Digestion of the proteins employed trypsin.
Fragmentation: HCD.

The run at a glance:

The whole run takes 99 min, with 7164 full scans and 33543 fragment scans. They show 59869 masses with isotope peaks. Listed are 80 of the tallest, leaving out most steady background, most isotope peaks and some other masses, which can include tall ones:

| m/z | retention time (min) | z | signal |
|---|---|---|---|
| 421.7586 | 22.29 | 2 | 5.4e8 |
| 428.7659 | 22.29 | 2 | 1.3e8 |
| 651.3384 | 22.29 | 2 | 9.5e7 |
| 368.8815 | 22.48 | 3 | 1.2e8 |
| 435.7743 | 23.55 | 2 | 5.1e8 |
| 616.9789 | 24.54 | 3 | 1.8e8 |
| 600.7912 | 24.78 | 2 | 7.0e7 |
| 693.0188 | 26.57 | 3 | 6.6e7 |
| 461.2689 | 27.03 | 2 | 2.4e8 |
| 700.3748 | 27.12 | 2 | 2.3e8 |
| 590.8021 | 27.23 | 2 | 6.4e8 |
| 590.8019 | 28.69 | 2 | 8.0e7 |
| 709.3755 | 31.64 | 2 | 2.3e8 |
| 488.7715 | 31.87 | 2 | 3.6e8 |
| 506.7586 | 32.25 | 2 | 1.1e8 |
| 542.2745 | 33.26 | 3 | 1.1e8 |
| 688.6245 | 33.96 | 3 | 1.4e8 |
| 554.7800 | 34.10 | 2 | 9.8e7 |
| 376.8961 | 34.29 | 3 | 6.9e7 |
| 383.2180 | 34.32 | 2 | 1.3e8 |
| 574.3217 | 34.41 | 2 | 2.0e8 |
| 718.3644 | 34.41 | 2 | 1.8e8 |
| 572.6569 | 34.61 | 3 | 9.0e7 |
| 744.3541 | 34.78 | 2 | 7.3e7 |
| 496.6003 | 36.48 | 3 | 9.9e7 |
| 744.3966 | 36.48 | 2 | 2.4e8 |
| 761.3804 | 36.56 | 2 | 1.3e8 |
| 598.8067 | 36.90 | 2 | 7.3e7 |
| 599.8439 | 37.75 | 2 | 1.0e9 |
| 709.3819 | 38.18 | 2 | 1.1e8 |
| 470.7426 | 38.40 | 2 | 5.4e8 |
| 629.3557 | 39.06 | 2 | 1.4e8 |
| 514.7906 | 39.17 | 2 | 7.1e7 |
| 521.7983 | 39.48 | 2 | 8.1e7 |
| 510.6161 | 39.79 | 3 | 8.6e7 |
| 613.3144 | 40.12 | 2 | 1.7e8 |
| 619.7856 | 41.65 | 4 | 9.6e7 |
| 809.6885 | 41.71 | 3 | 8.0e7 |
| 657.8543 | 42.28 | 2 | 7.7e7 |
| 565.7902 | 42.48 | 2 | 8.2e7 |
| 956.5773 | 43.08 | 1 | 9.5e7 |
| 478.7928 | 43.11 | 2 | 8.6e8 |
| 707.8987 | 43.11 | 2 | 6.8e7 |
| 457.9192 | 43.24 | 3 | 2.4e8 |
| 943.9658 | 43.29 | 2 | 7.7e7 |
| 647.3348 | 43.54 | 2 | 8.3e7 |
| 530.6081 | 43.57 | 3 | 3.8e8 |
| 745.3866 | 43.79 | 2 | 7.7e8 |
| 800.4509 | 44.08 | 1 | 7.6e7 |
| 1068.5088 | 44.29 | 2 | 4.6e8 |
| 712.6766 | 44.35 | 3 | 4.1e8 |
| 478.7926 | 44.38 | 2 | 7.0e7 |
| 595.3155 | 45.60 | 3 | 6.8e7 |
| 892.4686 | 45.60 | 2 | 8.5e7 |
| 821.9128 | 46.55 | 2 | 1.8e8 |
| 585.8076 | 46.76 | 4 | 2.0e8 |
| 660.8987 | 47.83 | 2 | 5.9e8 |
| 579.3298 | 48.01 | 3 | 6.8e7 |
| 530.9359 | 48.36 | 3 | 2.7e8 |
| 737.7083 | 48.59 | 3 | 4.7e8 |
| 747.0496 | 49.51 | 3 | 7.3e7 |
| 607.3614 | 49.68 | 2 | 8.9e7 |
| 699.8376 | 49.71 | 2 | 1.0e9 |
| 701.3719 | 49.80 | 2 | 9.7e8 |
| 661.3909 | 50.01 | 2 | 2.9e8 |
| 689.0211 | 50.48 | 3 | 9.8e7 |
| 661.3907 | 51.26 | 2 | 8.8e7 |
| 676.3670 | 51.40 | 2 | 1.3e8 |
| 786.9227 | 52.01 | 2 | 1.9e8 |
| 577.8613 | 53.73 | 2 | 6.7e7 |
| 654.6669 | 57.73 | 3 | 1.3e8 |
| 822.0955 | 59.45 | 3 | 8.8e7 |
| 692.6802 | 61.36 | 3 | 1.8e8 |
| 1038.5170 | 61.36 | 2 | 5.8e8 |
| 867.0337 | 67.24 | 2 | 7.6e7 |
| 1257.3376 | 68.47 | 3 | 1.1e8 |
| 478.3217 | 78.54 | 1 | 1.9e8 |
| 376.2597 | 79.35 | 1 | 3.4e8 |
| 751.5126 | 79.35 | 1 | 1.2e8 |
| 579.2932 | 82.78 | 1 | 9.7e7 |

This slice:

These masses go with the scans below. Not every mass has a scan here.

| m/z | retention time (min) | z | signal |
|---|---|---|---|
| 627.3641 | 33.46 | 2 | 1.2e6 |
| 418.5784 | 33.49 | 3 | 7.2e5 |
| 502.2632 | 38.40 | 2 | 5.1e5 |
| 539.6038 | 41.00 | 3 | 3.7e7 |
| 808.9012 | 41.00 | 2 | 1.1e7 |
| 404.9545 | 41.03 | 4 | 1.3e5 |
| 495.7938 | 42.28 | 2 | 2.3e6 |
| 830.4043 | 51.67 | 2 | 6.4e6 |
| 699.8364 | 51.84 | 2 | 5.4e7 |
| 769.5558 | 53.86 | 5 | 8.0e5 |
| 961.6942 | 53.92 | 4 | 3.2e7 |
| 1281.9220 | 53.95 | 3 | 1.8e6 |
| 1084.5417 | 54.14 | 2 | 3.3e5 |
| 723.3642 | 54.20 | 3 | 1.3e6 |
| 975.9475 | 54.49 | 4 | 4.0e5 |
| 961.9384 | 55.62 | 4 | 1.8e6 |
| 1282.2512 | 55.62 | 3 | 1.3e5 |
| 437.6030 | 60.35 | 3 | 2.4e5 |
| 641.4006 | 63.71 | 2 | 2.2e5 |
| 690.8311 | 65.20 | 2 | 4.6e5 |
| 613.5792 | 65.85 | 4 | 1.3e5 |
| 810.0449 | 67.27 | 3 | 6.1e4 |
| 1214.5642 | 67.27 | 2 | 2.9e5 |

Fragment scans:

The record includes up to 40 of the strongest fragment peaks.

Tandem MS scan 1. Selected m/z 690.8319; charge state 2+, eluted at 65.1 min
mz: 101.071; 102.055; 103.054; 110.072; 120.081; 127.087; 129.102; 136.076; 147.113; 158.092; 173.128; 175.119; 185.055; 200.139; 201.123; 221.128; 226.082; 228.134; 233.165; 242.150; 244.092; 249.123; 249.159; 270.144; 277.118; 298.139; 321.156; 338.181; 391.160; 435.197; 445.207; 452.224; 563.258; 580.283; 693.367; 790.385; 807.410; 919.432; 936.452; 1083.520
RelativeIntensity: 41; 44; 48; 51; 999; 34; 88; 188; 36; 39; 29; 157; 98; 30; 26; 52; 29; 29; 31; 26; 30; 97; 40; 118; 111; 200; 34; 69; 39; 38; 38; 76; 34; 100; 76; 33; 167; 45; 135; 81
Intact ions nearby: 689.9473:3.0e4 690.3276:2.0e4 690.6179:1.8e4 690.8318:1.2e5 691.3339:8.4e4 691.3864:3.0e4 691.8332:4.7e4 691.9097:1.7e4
Ion assignments: 175.119 (y1 +R) | 338.181 (y2 +Y) | 452.224 (y3 +N) | 580.283 (y4 +Q) | 693.367 (y5 +L) | 807.410 (y6 +N) | 936.452 (y7 +E) | 1083.520 (y8 +F) | 185.055 (b2 +SD[Dehydrated]) | 298.139 (b3 +L) | 445.207 (b4 +F) | 158.092 (y1-NH3) | 321.156 (y2-NH3) | 435.197 (y3-NH3) | 563.258 (y4-NH3) | 790.385 (y6-NH3) | 919.432 (y7-NH3) | 270.144 (a3) | 200.139 (internal NL-CO) | 226.082 (internal EN-H2O) | 228.134 (internal NL) | 242.150 (internal LQ) | 244.092 (internal EN) | 249.123 (internal FE-CO) | 277.118 (internal FE) | 391.160 (internal FEN) | 101.071 (immonium Q) | 102.055 (immonium E) | 120.081 (immonium F) | 136.076 (immonium Y)
What it could be:
1. SD[Dehydrated]LFENLQNYR (65%)
2. S[Dehydrated]DLFENLQNYR (25%)
Positional isomers that this scan does not fully resolve.

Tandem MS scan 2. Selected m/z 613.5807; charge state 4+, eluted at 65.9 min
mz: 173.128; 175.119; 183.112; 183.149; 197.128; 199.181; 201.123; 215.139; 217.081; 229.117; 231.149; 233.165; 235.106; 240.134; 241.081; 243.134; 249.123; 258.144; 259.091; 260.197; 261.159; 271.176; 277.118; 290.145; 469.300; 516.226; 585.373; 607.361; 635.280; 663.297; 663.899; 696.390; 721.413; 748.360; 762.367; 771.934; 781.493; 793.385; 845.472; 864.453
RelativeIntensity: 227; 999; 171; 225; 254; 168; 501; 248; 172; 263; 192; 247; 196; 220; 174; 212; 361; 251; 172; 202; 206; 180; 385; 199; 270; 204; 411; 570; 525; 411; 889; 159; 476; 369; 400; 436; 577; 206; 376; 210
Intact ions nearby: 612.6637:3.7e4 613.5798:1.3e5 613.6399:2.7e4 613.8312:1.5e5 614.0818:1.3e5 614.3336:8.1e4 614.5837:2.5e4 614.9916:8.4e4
Ion assignments: 175.119 (y1 +R) | 585.373 (y5) | 781.493 (y7 +PV) | 469.300 (y8++ +R) | 607.361 (y10++ +FE) | 663.899 (y11++ +I) | 721.413 (y12++ +D) | 771.934 (y13++ +T) | 845.472 (y14++ +F) | 258.144 (b2 +KE) | 516.226 (b4 +EE) | 663.297 (b5 +F) | 762.367 (b6 +V) | 271.176 (y2-NH3) | 240.134 (b2-H2O) | 173.128 (internal SL-CO) | 183.112 (internal SL-H2O) | 197.128 (internal PV) | 201.123 (internal SL) | 217.081 (internal TD) | 229.117 (internal DI) | 233.165 (internal IF-CO) | 241.081 (internal EE-H2O) | 249.123 (internal FT) | 259.091 (internal EE) | 261.159 (internal IF) | 277.118 (internal EF)
What it could be:
1. KEEEFVFTDIFERPVPSLLR (99%)

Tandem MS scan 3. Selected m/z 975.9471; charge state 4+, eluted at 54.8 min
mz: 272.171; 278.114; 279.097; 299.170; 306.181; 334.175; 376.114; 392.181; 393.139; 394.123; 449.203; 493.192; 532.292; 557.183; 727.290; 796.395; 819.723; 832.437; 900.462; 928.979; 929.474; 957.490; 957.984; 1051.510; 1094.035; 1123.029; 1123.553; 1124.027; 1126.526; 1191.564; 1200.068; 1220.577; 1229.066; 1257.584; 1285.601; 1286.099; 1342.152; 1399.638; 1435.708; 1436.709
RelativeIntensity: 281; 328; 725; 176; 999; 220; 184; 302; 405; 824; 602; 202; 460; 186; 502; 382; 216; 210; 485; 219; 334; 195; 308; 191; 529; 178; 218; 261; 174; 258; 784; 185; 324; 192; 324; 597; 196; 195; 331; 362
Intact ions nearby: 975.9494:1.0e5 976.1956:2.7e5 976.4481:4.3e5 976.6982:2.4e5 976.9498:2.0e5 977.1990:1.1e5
Ion assignments: 272.171 (y2 +PR) | 532.292 (y4 +PY) | 796.395 (y6 +TY) | 1126.526 (y10) | 1435.708 (y13 +PVL) | 900.462 (y16++ +HAR) | 957.490 (y17++ +N) | 1094.035 (y20++ +SGE) | 1200.068 (y22++ +PD) | 1285.601 (y24++ +GN) | 1342.152 (y25++ +L) | 1399.638 (y26++ +D) | 334.175 (b2 +[Carbamidomethyl]-IY) | 449.203 (b3 +D) | 727.290 (b5 +YD) | 1191.564 (y22-NH3++) | 306.181 (a2) | 278.114 (internal YN) | 279.097 (internal YD) | 393.139 (internal YND) | 394.123 (internal DYD) | 493.192 (internal DYDV) | 557.183 (internal YDYD) | 957.984 (y17++ 13C) | 1286.099 (y24++ 13C) | 1436.709 (y13 13C)
What it could be:
1. [Carbamidomethyl]-IYDYDVYNDLGNPDSGENHARPVLGGSETYPYPR (40%)
2. anything else (60%)

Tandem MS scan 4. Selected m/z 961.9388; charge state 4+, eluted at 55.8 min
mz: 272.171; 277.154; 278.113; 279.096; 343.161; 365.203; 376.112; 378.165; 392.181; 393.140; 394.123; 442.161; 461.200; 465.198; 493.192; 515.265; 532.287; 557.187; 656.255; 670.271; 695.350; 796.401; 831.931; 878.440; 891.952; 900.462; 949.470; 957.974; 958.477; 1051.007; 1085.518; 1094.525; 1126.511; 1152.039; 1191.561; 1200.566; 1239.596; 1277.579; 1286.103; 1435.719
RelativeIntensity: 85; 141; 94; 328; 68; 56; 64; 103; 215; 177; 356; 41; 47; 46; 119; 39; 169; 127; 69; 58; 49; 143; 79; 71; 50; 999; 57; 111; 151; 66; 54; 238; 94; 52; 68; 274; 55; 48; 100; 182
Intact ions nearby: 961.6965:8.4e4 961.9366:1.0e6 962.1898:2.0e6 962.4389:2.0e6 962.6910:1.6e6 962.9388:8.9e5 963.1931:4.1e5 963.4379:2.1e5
Ion assignments: 272.171 (y2 +PR) | 532.287 (y4 +PY) | 695.350 (y5 +Y) | 796.401 (y6 +T) | 1126.511 (y10) | 1239.596 (y11 +L) | 1435.719 (y13 +PV) | 831.931 (y15++ +AR) | 900.462 (y16++ +H) | 957.974 (y17++ +N[Deamidated]) | 1051.007 (y19++ +GE) | 1094.525 (y20++ +S) | 1152.039 (y21++ +D) | 1200.566 (y22++ +P) | 1286.103 (y24++ +GN) | 277.154 (b2 +IY) | 392.181 (b3 +D) | 670.271 (b5 +YD) | 515.265 (y4-NH3) | 891.952 (y16-NH3++) | 949.470 (y17-NH3++) | 1085.518 (y20-H2O++) | 1191.561 (y22-H2O++) | 1277.579 (y24-NH3++) | 278.113 (internal YN) | 279.096 (internal YD) | 343.161 (internal NDL) | 365.203 (internal HAR) | 378.165 (internal YDV) | 393.140 (internal YND) | 394.123 (internal DYD) | 442.161 (internal YDY) | 493.192 (internal DYDV) | 557.187 (internal YDYD) | 958.477 (y17++ 13C)
What it could be:
1. IYDYDVYNDLGNPDSGEN[Deamidated]HARPVLGGSETYPYPR (98%)

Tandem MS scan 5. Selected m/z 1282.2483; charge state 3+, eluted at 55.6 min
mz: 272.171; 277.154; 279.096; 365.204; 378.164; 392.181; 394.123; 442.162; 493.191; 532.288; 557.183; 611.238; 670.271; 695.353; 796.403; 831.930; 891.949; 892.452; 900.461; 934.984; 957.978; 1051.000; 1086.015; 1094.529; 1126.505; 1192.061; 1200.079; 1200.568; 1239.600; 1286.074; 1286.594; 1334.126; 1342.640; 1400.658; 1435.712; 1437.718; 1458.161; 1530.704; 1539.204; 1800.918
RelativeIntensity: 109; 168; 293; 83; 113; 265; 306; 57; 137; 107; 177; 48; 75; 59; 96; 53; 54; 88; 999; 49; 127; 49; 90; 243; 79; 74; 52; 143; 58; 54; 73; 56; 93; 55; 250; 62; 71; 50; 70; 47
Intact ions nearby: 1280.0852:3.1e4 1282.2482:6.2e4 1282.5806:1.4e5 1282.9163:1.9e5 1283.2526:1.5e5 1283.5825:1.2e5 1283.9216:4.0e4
Same neutral mass as scan 4, at another charge and at about the same time. Shared peaks include scan 4's y11, y13, y15++, y16++, y17++, y19++, y20++ and y22++.
Ion assignments: 272.171 (y2 +PR) | 532.288 (y4 +PY) | 695.353 (y5 +Y) | 796.403 (y6 +T) | 1126.505 (y10) | 1239.600 (y11 +L) | 1435.712 (y13 +PV) | 831.930 (y15++ +AR) | 900.461 (y16++ +H) | 957.978 (y17++ +N[Deamidated]) | 1051.000 (y19++ +GE) | 1094.529 (y20++ +S) | 1200.568 (y22++ +PD) | 1286.074 (y24++ +GN) | 1342.640 (y25++ +L) | 277.154 (b2 +IY) | 392.181 (b3 +D) | 670.271 (b5 +YD) | 891.949 (y16-NH3++) | 1086.015 (y20-NH3++) | 1192.061 (y22-NH3++) | 1334.126 (y25-NH3++) | 279.096 (internal YD) | 365.204 (internal HAR) | 378.164 (internal YDV) | 394.123 (internal DYD) | 442.162 (internal YDY) | 493.191 (internal DYDV) | 557.183 (internal YDYD) | 892.452 (y16-NH3++ 13C)
What it could be:
1. IYDYDVYNDLGNPDSGEN[Deamidated]HARPVLGGSETYPYPR (99%)

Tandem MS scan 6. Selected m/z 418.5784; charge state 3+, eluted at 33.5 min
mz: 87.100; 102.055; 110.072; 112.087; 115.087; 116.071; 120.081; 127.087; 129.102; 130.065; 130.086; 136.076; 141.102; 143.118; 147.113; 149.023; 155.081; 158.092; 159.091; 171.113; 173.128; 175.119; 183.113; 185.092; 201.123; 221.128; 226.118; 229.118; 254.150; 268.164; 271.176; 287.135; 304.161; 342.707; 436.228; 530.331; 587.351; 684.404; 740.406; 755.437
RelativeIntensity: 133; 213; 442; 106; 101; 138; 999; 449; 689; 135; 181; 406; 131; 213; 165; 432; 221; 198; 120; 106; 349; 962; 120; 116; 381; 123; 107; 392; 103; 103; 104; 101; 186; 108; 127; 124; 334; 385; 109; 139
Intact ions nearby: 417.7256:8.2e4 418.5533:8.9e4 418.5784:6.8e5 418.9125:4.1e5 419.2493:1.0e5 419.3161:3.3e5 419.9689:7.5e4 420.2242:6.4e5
Ion assignments: 175.119 (y1 +R) | 304.161 (y2 +E) | 530.331 (y4 +II) | 587.351 (y5 +G) | 684.404 (y6 +P) | 342.707 (y6++) | 755.437 (y7 +A) | 229.118 (b2 +VE) | 158.092 (y1-NH3) | 287.135 (y2-NH3) | 201.123 (a2) | 226.118 (internal APG) | 268.164 (internal PGI) | 102.055 (immonium E) | 112.087 (immonium R-NH3)
What it could be:
1. VEVK[Carbamyl]APGIIER (85%)
2. anything else (15%)

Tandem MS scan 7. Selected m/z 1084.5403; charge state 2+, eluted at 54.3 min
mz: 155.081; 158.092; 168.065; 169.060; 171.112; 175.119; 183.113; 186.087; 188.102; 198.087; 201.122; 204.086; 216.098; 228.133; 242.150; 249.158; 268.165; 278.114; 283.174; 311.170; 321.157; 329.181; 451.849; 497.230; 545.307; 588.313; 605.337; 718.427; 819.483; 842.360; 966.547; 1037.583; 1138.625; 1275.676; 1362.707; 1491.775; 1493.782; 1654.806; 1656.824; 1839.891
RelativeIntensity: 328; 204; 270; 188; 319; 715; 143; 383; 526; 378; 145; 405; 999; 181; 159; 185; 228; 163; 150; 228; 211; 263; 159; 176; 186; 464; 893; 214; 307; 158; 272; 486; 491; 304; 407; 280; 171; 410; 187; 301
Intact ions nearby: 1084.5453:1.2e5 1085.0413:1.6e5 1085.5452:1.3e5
Ion assignments: 175.119 (y1 +R) | 605.337 (y5) | 718.427 (y6 +L) | 819.483 (y7 +T) | 966.547 (y8 +F) | 1037.583 (y9 +A) | 1138.625 (y10 +T) | 1275.676 (y11 +H) | 1362.707 (y12 +S) | 1491.775 (y13 +E) | 1654.806 (y14 +Y) | 1839.891 (y16 +GQ) | 216.098 (b2 +NT) | 329.181 (b3 +I) | 158.092 (y1-NH3) | 321.157 (y2-NH3) | 588.313 (y5-NH3) | 198.087 (b2-H2O) | 311.170 (b3-H2O) | 497.230 (b5-NH3) | 188.102 (a2) | 155.081 (internal PG) | 171.112 (internal IG) | 186.087 (internal GQ) | 268.165 (internal LPG)
What it could be:
1. NTIGQYESHTAFTLPGLYR (99%)

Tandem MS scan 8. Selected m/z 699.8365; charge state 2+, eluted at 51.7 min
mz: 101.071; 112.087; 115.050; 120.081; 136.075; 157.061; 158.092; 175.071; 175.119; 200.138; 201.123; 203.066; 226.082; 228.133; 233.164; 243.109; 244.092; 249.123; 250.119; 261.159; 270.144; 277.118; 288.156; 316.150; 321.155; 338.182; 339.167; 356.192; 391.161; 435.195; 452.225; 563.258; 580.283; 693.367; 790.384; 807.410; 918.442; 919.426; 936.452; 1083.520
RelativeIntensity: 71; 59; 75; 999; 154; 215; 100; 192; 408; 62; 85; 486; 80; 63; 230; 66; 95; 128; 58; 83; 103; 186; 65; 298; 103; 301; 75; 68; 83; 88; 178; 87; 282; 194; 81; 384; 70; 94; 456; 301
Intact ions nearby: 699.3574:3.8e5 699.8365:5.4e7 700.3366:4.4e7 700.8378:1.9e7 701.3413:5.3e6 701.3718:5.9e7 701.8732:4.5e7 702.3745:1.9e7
Ion assignments: 175.119 (y1 +R) | 338.182 (y2 +Y) | 452.225 (y3 +N) | 580.283 (y4 +Q) | 693.367 (y5 +L) | 807.410 (y6 +N) | 936.452 (y7 +E) | 1083.520 (y8 +F) | 203.066 (b2 +SD) | 316.150 (b3 +L) | 158.092 (y1-NH3) | 321.155 (y2-NH3) | 435.195 (y3-NH3) | 563.258 (y4-NH3) | 790.384 (y6-NH3) | 918.442 (y7-H2O) | 919.426 (y7-NH3) | 175.071 (a2) | 288.156 (a3) | 200.138 (internal NL-CO) | 226.082 (internal EN-H2O) | 228.133 (internal NL) | 233.164 (internal LF-CO) | 243.109 (internal QN) | 244.092 (internal EN) | 249.123 (internal FE-CO) | 261.159 (internal LF) | 277.118 (internal FE) | 356.192 (internal NLQ) | 391.161 (internal FEN) | 101.071 (immonium Q) | 112.087 (immonium R-NH3) | 120.081 (immonium F) | 136.075 (immonium Y)
What it could be:
1. SDLFENLQNYR (99%)

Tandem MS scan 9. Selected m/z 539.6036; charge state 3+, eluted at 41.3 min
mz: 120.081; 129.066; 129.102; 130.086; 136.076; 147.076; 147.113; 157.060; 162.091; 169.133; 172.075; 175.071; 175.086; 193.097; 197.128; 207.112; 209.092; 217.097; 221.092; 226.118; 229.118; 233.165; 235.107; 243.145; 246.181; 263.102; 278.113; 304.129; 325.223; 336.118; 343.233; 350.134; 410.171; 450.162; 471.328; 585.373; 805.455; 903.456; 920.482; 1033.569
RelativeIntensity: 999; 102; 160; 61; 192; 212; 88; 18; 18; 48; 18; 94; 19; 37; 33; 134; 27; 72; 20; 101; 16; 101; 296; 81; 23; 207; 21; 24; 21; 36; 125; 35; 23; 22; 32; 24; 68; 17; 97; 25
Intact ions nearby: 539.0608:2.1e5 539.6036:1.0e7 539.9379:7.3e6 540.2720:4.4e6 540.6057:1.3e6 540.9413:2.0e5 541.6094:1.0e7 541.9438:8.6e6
Ion assignments: 147.113 (y1 +K) | 246.181 (y2 +V) | 343.233 (y3 +P) | 471.328 (y4 +K) | 585.373 (y5 +N) | 805.455 (y7 +GY) | 920.482 (y8 +D) | 1033.569 (y9 +I) | 175.071 (b2 +SS) | 129.102 (y1-H2O) | 130.086 (y1-NH3) | 325.223 (y3-H2O) | 903.456 (y8-NH3) | 157.060 (b2-H2O) | 304.129 (b3-H2O) | 147.076 (a2) | 169.133 (internal PV-CO) | 193.097 (internal GY-CO) | 197.128 (internal PV) | 207.112 (internal SF-CO) | 217.097 (internal SF-H2O) | 221.092 (internal GY) | 229.118 (internal ID) | 235.107 (internal SF) | 243.145 (internal NK) | 263.102 (internal FD) | 278.113 (internal YN) | 336.118 (internal DGY) | 350.134 (internal SFD) | 410.171 (internal FDF) | 450.162 (internal DGYN) | 120.081 (immonium F) | 136.076 (immonium Y)
What it could be:
1. SSFDFIDGYNKPVK (99%)

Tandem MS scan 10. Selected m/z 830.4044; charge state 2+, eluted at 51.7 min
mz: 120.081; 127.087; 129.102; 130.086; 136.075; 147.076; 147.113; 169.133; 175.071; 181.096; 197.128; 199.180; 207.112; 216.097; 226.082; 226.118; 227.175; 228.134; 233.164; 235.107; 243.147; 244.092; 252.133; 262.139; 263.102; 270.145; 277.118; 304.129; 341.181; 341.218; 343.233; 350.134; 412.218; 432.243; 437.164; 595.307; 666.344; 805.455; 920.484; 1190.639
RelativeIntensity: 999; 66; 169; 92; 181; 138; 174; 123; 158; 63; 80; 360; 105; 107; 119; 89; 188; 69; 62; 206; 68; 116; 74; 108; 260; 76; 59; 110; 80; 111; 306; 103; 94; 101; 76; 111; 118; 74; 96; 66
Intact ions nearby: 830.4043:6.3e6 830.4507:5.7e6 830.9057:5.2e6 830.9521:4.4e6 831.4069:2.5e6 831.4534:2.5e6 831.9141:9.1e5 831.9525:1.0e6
Ion assignments: nothing assigned
What it could be: unidentified

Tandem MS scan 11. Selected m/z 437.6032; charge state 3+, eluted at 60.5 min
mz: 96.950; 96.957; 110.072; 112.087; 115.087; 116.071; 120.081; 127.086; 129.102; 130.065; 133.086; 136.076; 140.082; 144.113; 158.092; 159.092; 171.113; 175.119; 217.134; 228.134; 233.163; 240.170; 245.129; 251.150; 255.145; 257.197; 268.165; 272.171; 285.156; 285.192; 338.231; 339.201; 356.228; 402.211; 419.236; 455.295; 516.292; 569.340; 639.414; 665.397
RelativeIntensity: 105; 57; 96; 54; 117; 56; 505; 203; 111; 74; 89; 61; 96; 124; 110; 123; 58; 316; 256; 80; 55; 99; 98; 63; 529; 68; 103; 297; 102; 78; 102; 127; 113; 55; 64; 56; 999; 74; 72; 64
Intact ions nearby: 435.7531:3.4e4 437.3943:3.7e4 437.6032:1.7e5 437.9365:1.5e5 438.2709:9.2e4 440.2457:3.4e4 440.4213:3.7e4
Ion assignments: 175.119 (y1 +R) | 272.171 (y2 +P) | 419.236 (y3 +F) | 516.292 (y4 +P) | 285.192 (b2 +[Carbamyl]-KL) | 356.228 (b3 +A) | 455.295 (b4 +V) | 569.340 (b5 +N) | 158.092 (y1-NH3) | 255.145 (y2-NH3) | 402.211 (y3-NH3) | 268.165 (b2-NH3) | 339.201 (b3-NH3) | 665.397 (b6-NH3) | 144.113 (a1) | 257.197 (a2) | 171.113 (internal AV) | 217.134 (internal PF-CO) | 228.134 (internal NL) | 245.129 (internal PF) | 285.156 (internal AVN) | 112.087 (immonium R-NH3) | 120.081 (immonium F)
What it could be:
1. [Carbamyl]-KLAVNLIPFPR (60%)
2. K[Carbamyl]LAVNLIPFPR (30%)
3. anything else (10%)
Positional isomers that this scan does not fully resolve.

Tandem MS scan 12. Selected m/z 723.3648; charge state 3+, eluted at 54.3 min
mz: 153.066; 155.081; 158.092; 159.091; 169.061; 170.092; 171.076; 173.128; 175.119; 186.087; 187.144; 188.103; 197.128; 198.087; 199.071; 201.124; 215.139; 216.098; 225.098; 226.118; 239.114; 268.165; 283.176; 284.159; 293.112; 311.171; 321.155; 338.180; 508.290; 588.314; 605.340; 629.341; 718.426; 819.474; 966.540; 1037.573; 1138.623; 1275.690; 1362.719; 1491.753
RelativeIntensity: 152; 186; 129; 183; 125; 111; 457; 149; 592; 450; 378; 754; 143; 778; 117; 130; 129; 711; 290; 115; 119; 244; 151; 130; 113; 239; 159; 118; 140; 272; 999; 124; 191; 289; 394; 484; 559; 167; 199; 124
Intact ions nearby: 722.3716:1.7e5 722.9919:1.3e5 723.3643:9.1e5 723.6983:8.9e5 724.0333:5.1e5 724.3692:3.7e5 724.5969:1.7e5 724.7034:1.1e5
Same neutral mass as scan 7, at another charge and at about the same time. The peaks in common include scan 7's y6, y7, y8, y9, y10, y11, y12 and y13.
Ion assignments: 175.119 (y1 +R) | 338.180 (y2 +Y) | 508.290 (y4 +GL) | 605.340 (y5 +P) | 718.426 (y6 +L) | 819.474 (y7 +T) | 966.540 (y8 +F) | 1037.573 (y9 +A) | 1138.623 (y10 +T) | 1275.690 (y11 +H) | 1362.719 (y12 +S) | 1491.753 (y13 +E) | 216.098 (b2 +NT) | 158.092 (y1-NH3) | 321.155 (y2-NH3) | 588.314 (y5-NH3) | 629.341 (y11-H2O++) | 198.087 (b2-H2O) | 199.071 (b2-NH3) | 311.171 (b3-H2O) | 188.103 (a2) | 155.081 (internal PG) | 186.087 (internal GQ) | 187.144 (internal TI-CO) | 197.128 (internal TI-H2O) | 215.139 (internal TI) | 225.098 (internal SH) | 239.114 (internal HT) | 268.165 (internal LPG) | 293.112 (internal YE)
What it could be:
1. NTIGQYESHTAFTLPGLYR (99%)

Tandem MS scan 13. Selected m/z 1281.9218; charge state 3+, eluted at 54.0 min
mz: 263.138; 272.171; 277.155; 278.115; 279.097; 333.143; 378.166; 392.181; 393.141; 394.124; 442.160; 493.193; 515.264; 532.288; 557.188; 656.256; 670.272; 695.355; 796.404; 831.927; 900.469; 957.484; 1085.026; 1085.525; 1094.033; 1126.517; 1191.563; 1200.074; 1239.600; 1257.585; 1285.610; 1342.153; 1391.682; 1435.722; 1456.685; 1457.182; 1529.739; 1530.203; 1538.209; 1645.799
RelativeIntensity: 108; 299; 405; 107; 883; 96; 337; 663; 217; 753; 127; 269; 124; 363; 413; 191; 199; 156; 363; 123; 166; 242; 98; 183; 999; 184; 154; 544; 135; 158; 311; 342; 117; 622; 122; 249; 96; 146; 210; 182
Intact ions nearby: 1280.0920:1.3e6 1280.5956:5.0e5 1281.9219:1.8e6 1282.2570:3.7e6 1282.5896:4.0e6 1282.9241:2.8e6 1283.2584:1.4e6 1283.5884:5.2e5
Compared with scan 5, this peptide measures about 0.98 Da lighter. Recurring here: that scan's y4, y5, y6, y10, y11, y13, y15++ and y16++. Moved by the same mass, divided by the ion's charge: scan 5's y17++ to 957.484, y20++ to 1094.033, y22++ to 1200.074, y24++ to 1285.610, y25++ to 1342.153.
Ion assignments: 272.171 (y2 +PR) | 532.288 (y4 +PY) | 695.355 (y5 +Y) | 796.404 (y6 +T) | 1126.517 (y10) | 1239.600 (y11 +L) | 1435.722 (y13 +PV) | 831.927 (y15++ +AR) | 900.469 (y16++ +H) | 957.484 (y17++ +N) | 1094.033 (y20++ +SGE) | 1200.074 (y22++ +PD) | 1285.610 (y24++ +GN) | 1342.153 (y25++ +L) | 1456.685 (y27++ +ND) | 1538.209 (y28++ +Y) | 277.155 (b2 +IY) | 392.181 (b3 +D) | 670.272 (b5 +YD) | 515.264 (y4-NH3) | 1085.026 (y20-H2O++) | 1085.525 (y20-NH3++) | 1191.563 (y22-NH3++) | 263.138 (internal VY) | 278.115 (internal YN) | 279.097 (internal YD) | 378.166 (internal YDV) | 393.141 (internal YND) | 394.124 (internal DYD) | 442.160 (internal YDY) | 493.193 (internal DYDV) | 557.188 (internal YDYD) | 1457.182 (y27++ 13C)
What it could be:
1. IYDYDVYNDLGNPDSGENHARPVLGGSETYPYPR (99%)

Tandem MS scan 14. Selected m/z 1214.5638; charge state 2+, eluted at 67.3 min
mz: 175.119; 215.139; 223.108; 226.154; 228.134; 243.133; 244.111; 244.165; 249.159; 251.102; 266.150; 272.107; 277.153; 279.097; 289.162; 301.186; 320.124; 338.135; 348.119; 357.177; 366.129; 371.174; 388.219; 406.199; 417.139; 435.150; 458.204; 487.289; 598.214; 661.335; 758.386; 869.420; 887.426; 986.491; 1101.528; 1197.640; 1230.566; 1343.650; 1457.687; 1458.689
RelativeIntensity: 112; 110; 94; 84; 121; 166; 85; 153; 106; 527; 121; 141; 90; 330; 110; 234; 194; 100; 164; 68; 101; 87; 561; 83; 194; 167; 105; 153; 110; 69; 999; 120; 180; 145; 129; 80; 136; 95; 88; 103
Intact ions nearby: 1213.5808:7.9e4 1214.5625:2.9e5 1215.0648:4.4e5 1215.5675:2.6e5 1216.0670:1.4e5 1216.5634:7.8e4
Ion assignments: 244.165 (y2 +PK) | 301.186 (y3 +G) | 388.219 (y4 +S) | 487.289 (y5 +V) | 661.335 (y6 +C[Propionamide]) | 758.386 (y7 +P) | 887.426 (y8 +E) | 986.491 (y9 +V) | 1101.528 (y10 +D) | 1230.566 (y11 +E) | 1343.650 (y12 +L) | 1457.687 (y13 +N) | 279.097 (b2 +DY) | 366.129 (b3 +S) | 226.154 (y2-H2O) | 869.420 (y8-H2O) | 348.119 (b3-H2O) | 435.150 (b4-H2O) | 598.214 (b5-H2O) | 251.102 (a2) | 338.135 (a3) | 215.139 (internal LE-CO) | 228.134 (internal LN) | 243.133 (internal LE) | 244.111 (internal PC[Propionamide]-CO) | 249.159 (internal YL-CO) | 272.107 (internal PC[Propionamide]) | 277.153 (internal YL) | 357.177 (internal ELN) | 371.174 (internal PC[Propionamide]V) | 406.199 (internal YLE) | 458.204 (internal PC[Propionamide]VS) | 1458.689 (y13 13C)
What it could be:
1. DYSSYLELNLEDVEPC[Propionamide]VSGPK (90%)

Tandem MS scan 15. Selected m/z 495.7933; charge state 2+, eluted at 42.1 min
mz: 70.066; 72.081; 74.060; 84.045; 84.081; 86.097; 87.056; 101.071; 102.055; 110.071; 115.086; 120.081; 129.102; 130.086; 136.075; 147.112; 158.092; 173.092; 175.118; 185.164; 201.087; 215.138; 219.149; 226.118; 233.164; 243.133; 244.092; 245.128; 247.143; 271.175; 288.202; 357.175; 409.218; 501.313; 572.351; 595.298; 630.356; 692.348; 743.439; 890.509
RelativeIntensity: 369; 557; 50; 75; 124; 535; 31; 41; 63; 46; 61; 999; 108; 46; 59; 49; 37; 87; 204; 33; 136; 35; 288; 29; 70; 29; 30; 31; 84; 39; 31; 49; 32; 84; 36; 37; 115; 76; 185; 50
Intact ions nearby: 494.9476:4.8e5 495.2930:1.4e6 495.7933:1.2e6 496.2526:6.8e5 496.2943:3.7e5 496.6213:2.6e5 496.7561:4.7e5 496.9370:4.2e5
Ion assignments: 175.118 (y1 +R) | 288.202 (y2 +I) | 501.313 (y4 +NV) | 630.356 (y5 +E) | 743.439 (y6 +L) | 890.509 (y7 +F) | 247.143 (b2 +VF) | 158.092 (y1-NH3) | 271.175 (y2-NH3) | 219.149 (a2) | 215.138 (internal LE-CO) | 243.133 (internal LE) | 244.092 (internal EN) | 357.175 (internal LEN) | 72.081 (immonium V) | 84.045 (immonium E-H2O) | 86.097 (immonium L/I) | 87.056 (immonium N) | 102.055 (immonium E) | 120.081 (immonium F)
What it could be:
1. VFLENVIR via the M+1 peak (90%)

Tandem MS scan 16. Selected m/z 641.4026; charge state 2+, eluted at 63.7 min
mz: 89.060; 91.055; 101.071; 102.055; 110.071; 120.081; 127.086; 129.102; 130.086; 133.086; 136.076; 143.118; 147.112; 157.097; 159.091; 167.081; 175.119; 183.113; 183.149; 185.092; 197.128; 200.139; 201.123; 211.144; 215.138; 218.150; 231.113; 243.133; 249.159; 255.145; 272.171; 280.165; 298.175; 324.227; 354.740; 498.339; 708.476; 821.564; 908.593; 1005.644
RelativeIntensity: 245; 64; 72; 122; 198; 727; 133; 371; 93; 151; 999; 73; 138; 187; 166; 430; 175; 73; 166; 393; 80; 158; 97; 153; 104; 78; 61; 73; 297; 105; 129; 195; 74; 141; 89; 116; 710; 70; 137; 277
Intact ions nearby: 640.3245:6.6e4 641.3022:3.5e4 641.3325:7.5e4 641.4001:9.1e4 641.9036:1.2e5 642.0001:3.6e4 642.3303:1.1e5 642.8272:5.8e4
Ion assignments: 175.119 (y1 +R) | 272.171 (y2 +P) | 498.339 (y4 +LL) | 708.476 (y6 +PI) | 354.740 (y6++) | 821.564 (y7 +L) | 908.593 (y8 +S) | 1005.644 (y9 +P) | 255.145 (y2-NH3) | 249.159 (a2) | 280.165 (internal PSL-H2O) | 298.175 (internal PSL) | 324.227 (internal LPI) | 136.076 (immonium Y)
What it could be:
1. LYPSLPILLPR (99%)

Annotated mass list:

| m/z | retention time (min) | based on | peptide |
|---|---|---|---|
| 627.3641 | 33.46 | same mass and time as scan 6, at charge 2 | VEVK[Carbamyl]APGIIER |
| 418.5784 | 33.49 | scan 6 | VEVK[Carbamyl]APGIIER |
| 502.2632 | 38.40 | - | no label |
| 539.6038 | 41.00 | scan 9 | SSFDFIDGYNKPVK |
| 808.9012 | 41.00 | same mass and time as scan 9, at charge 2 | SSFDFIDGYNKPVK |
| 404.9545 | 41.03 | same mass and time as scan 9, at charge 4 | SSFDFIDGYNKPVK |
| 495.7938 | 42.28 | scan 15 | VFLENVIR via the M+1 peak |
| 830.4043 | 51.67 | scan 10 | no label |
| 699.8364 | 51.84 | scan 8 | SDLFENLQNYR |
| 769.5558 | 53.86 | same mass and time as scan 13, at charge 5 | IYDYDVYNDLGNPDSGENHARPVLGGSETYPYPR |
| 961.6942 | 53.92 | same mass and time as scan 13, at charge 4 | IYDYDVYNDLGNPDSGENHARPVLGGSETYPYPR |
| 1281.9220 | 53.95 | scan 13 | IYDYDVYNDLGNPDSGENHARPVLGGSETYPYPR |
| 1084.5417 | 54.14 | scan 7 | NTIGQYESHTAFTLPGLYR |
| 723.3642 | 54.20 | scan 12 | NTIGQYESHTAFTLPGLYR |
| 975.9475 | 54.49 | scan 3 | [Carbamidomethyl]-IYDYDVYNDLGNPDSGENHARPVLGGSETYPYPR (only a guess) |
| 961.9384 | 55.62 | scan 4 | IYDYDVYNDLGNPDSGEN[Deamidated]HARPVLGGSETYPYPR |
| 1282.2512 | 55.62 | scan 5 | IYDYDVYNDLGNPDSGEN[Deamidated]HARPVLGGSETYPYPR |
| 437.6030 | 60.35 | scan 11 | [Carbamyl]-KLAVNLIPFPR (site uncertain) |
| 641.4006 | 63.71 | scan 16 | LYPSLPILLPR |
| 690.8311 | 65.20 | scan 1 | SD[Dehydrated]LFENLQNYR (site uncertain) |
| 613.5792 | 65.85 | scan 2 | KEEEFVFTDIFERPVPSLLR |
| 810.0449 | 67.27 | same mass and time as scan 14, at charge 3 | DYSSYLELNLEDVEPC[Propionamide]VSGPK |
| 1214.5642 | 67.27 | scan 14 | DYSSYLELNLEDVEPC[Propionamide]VSGPK |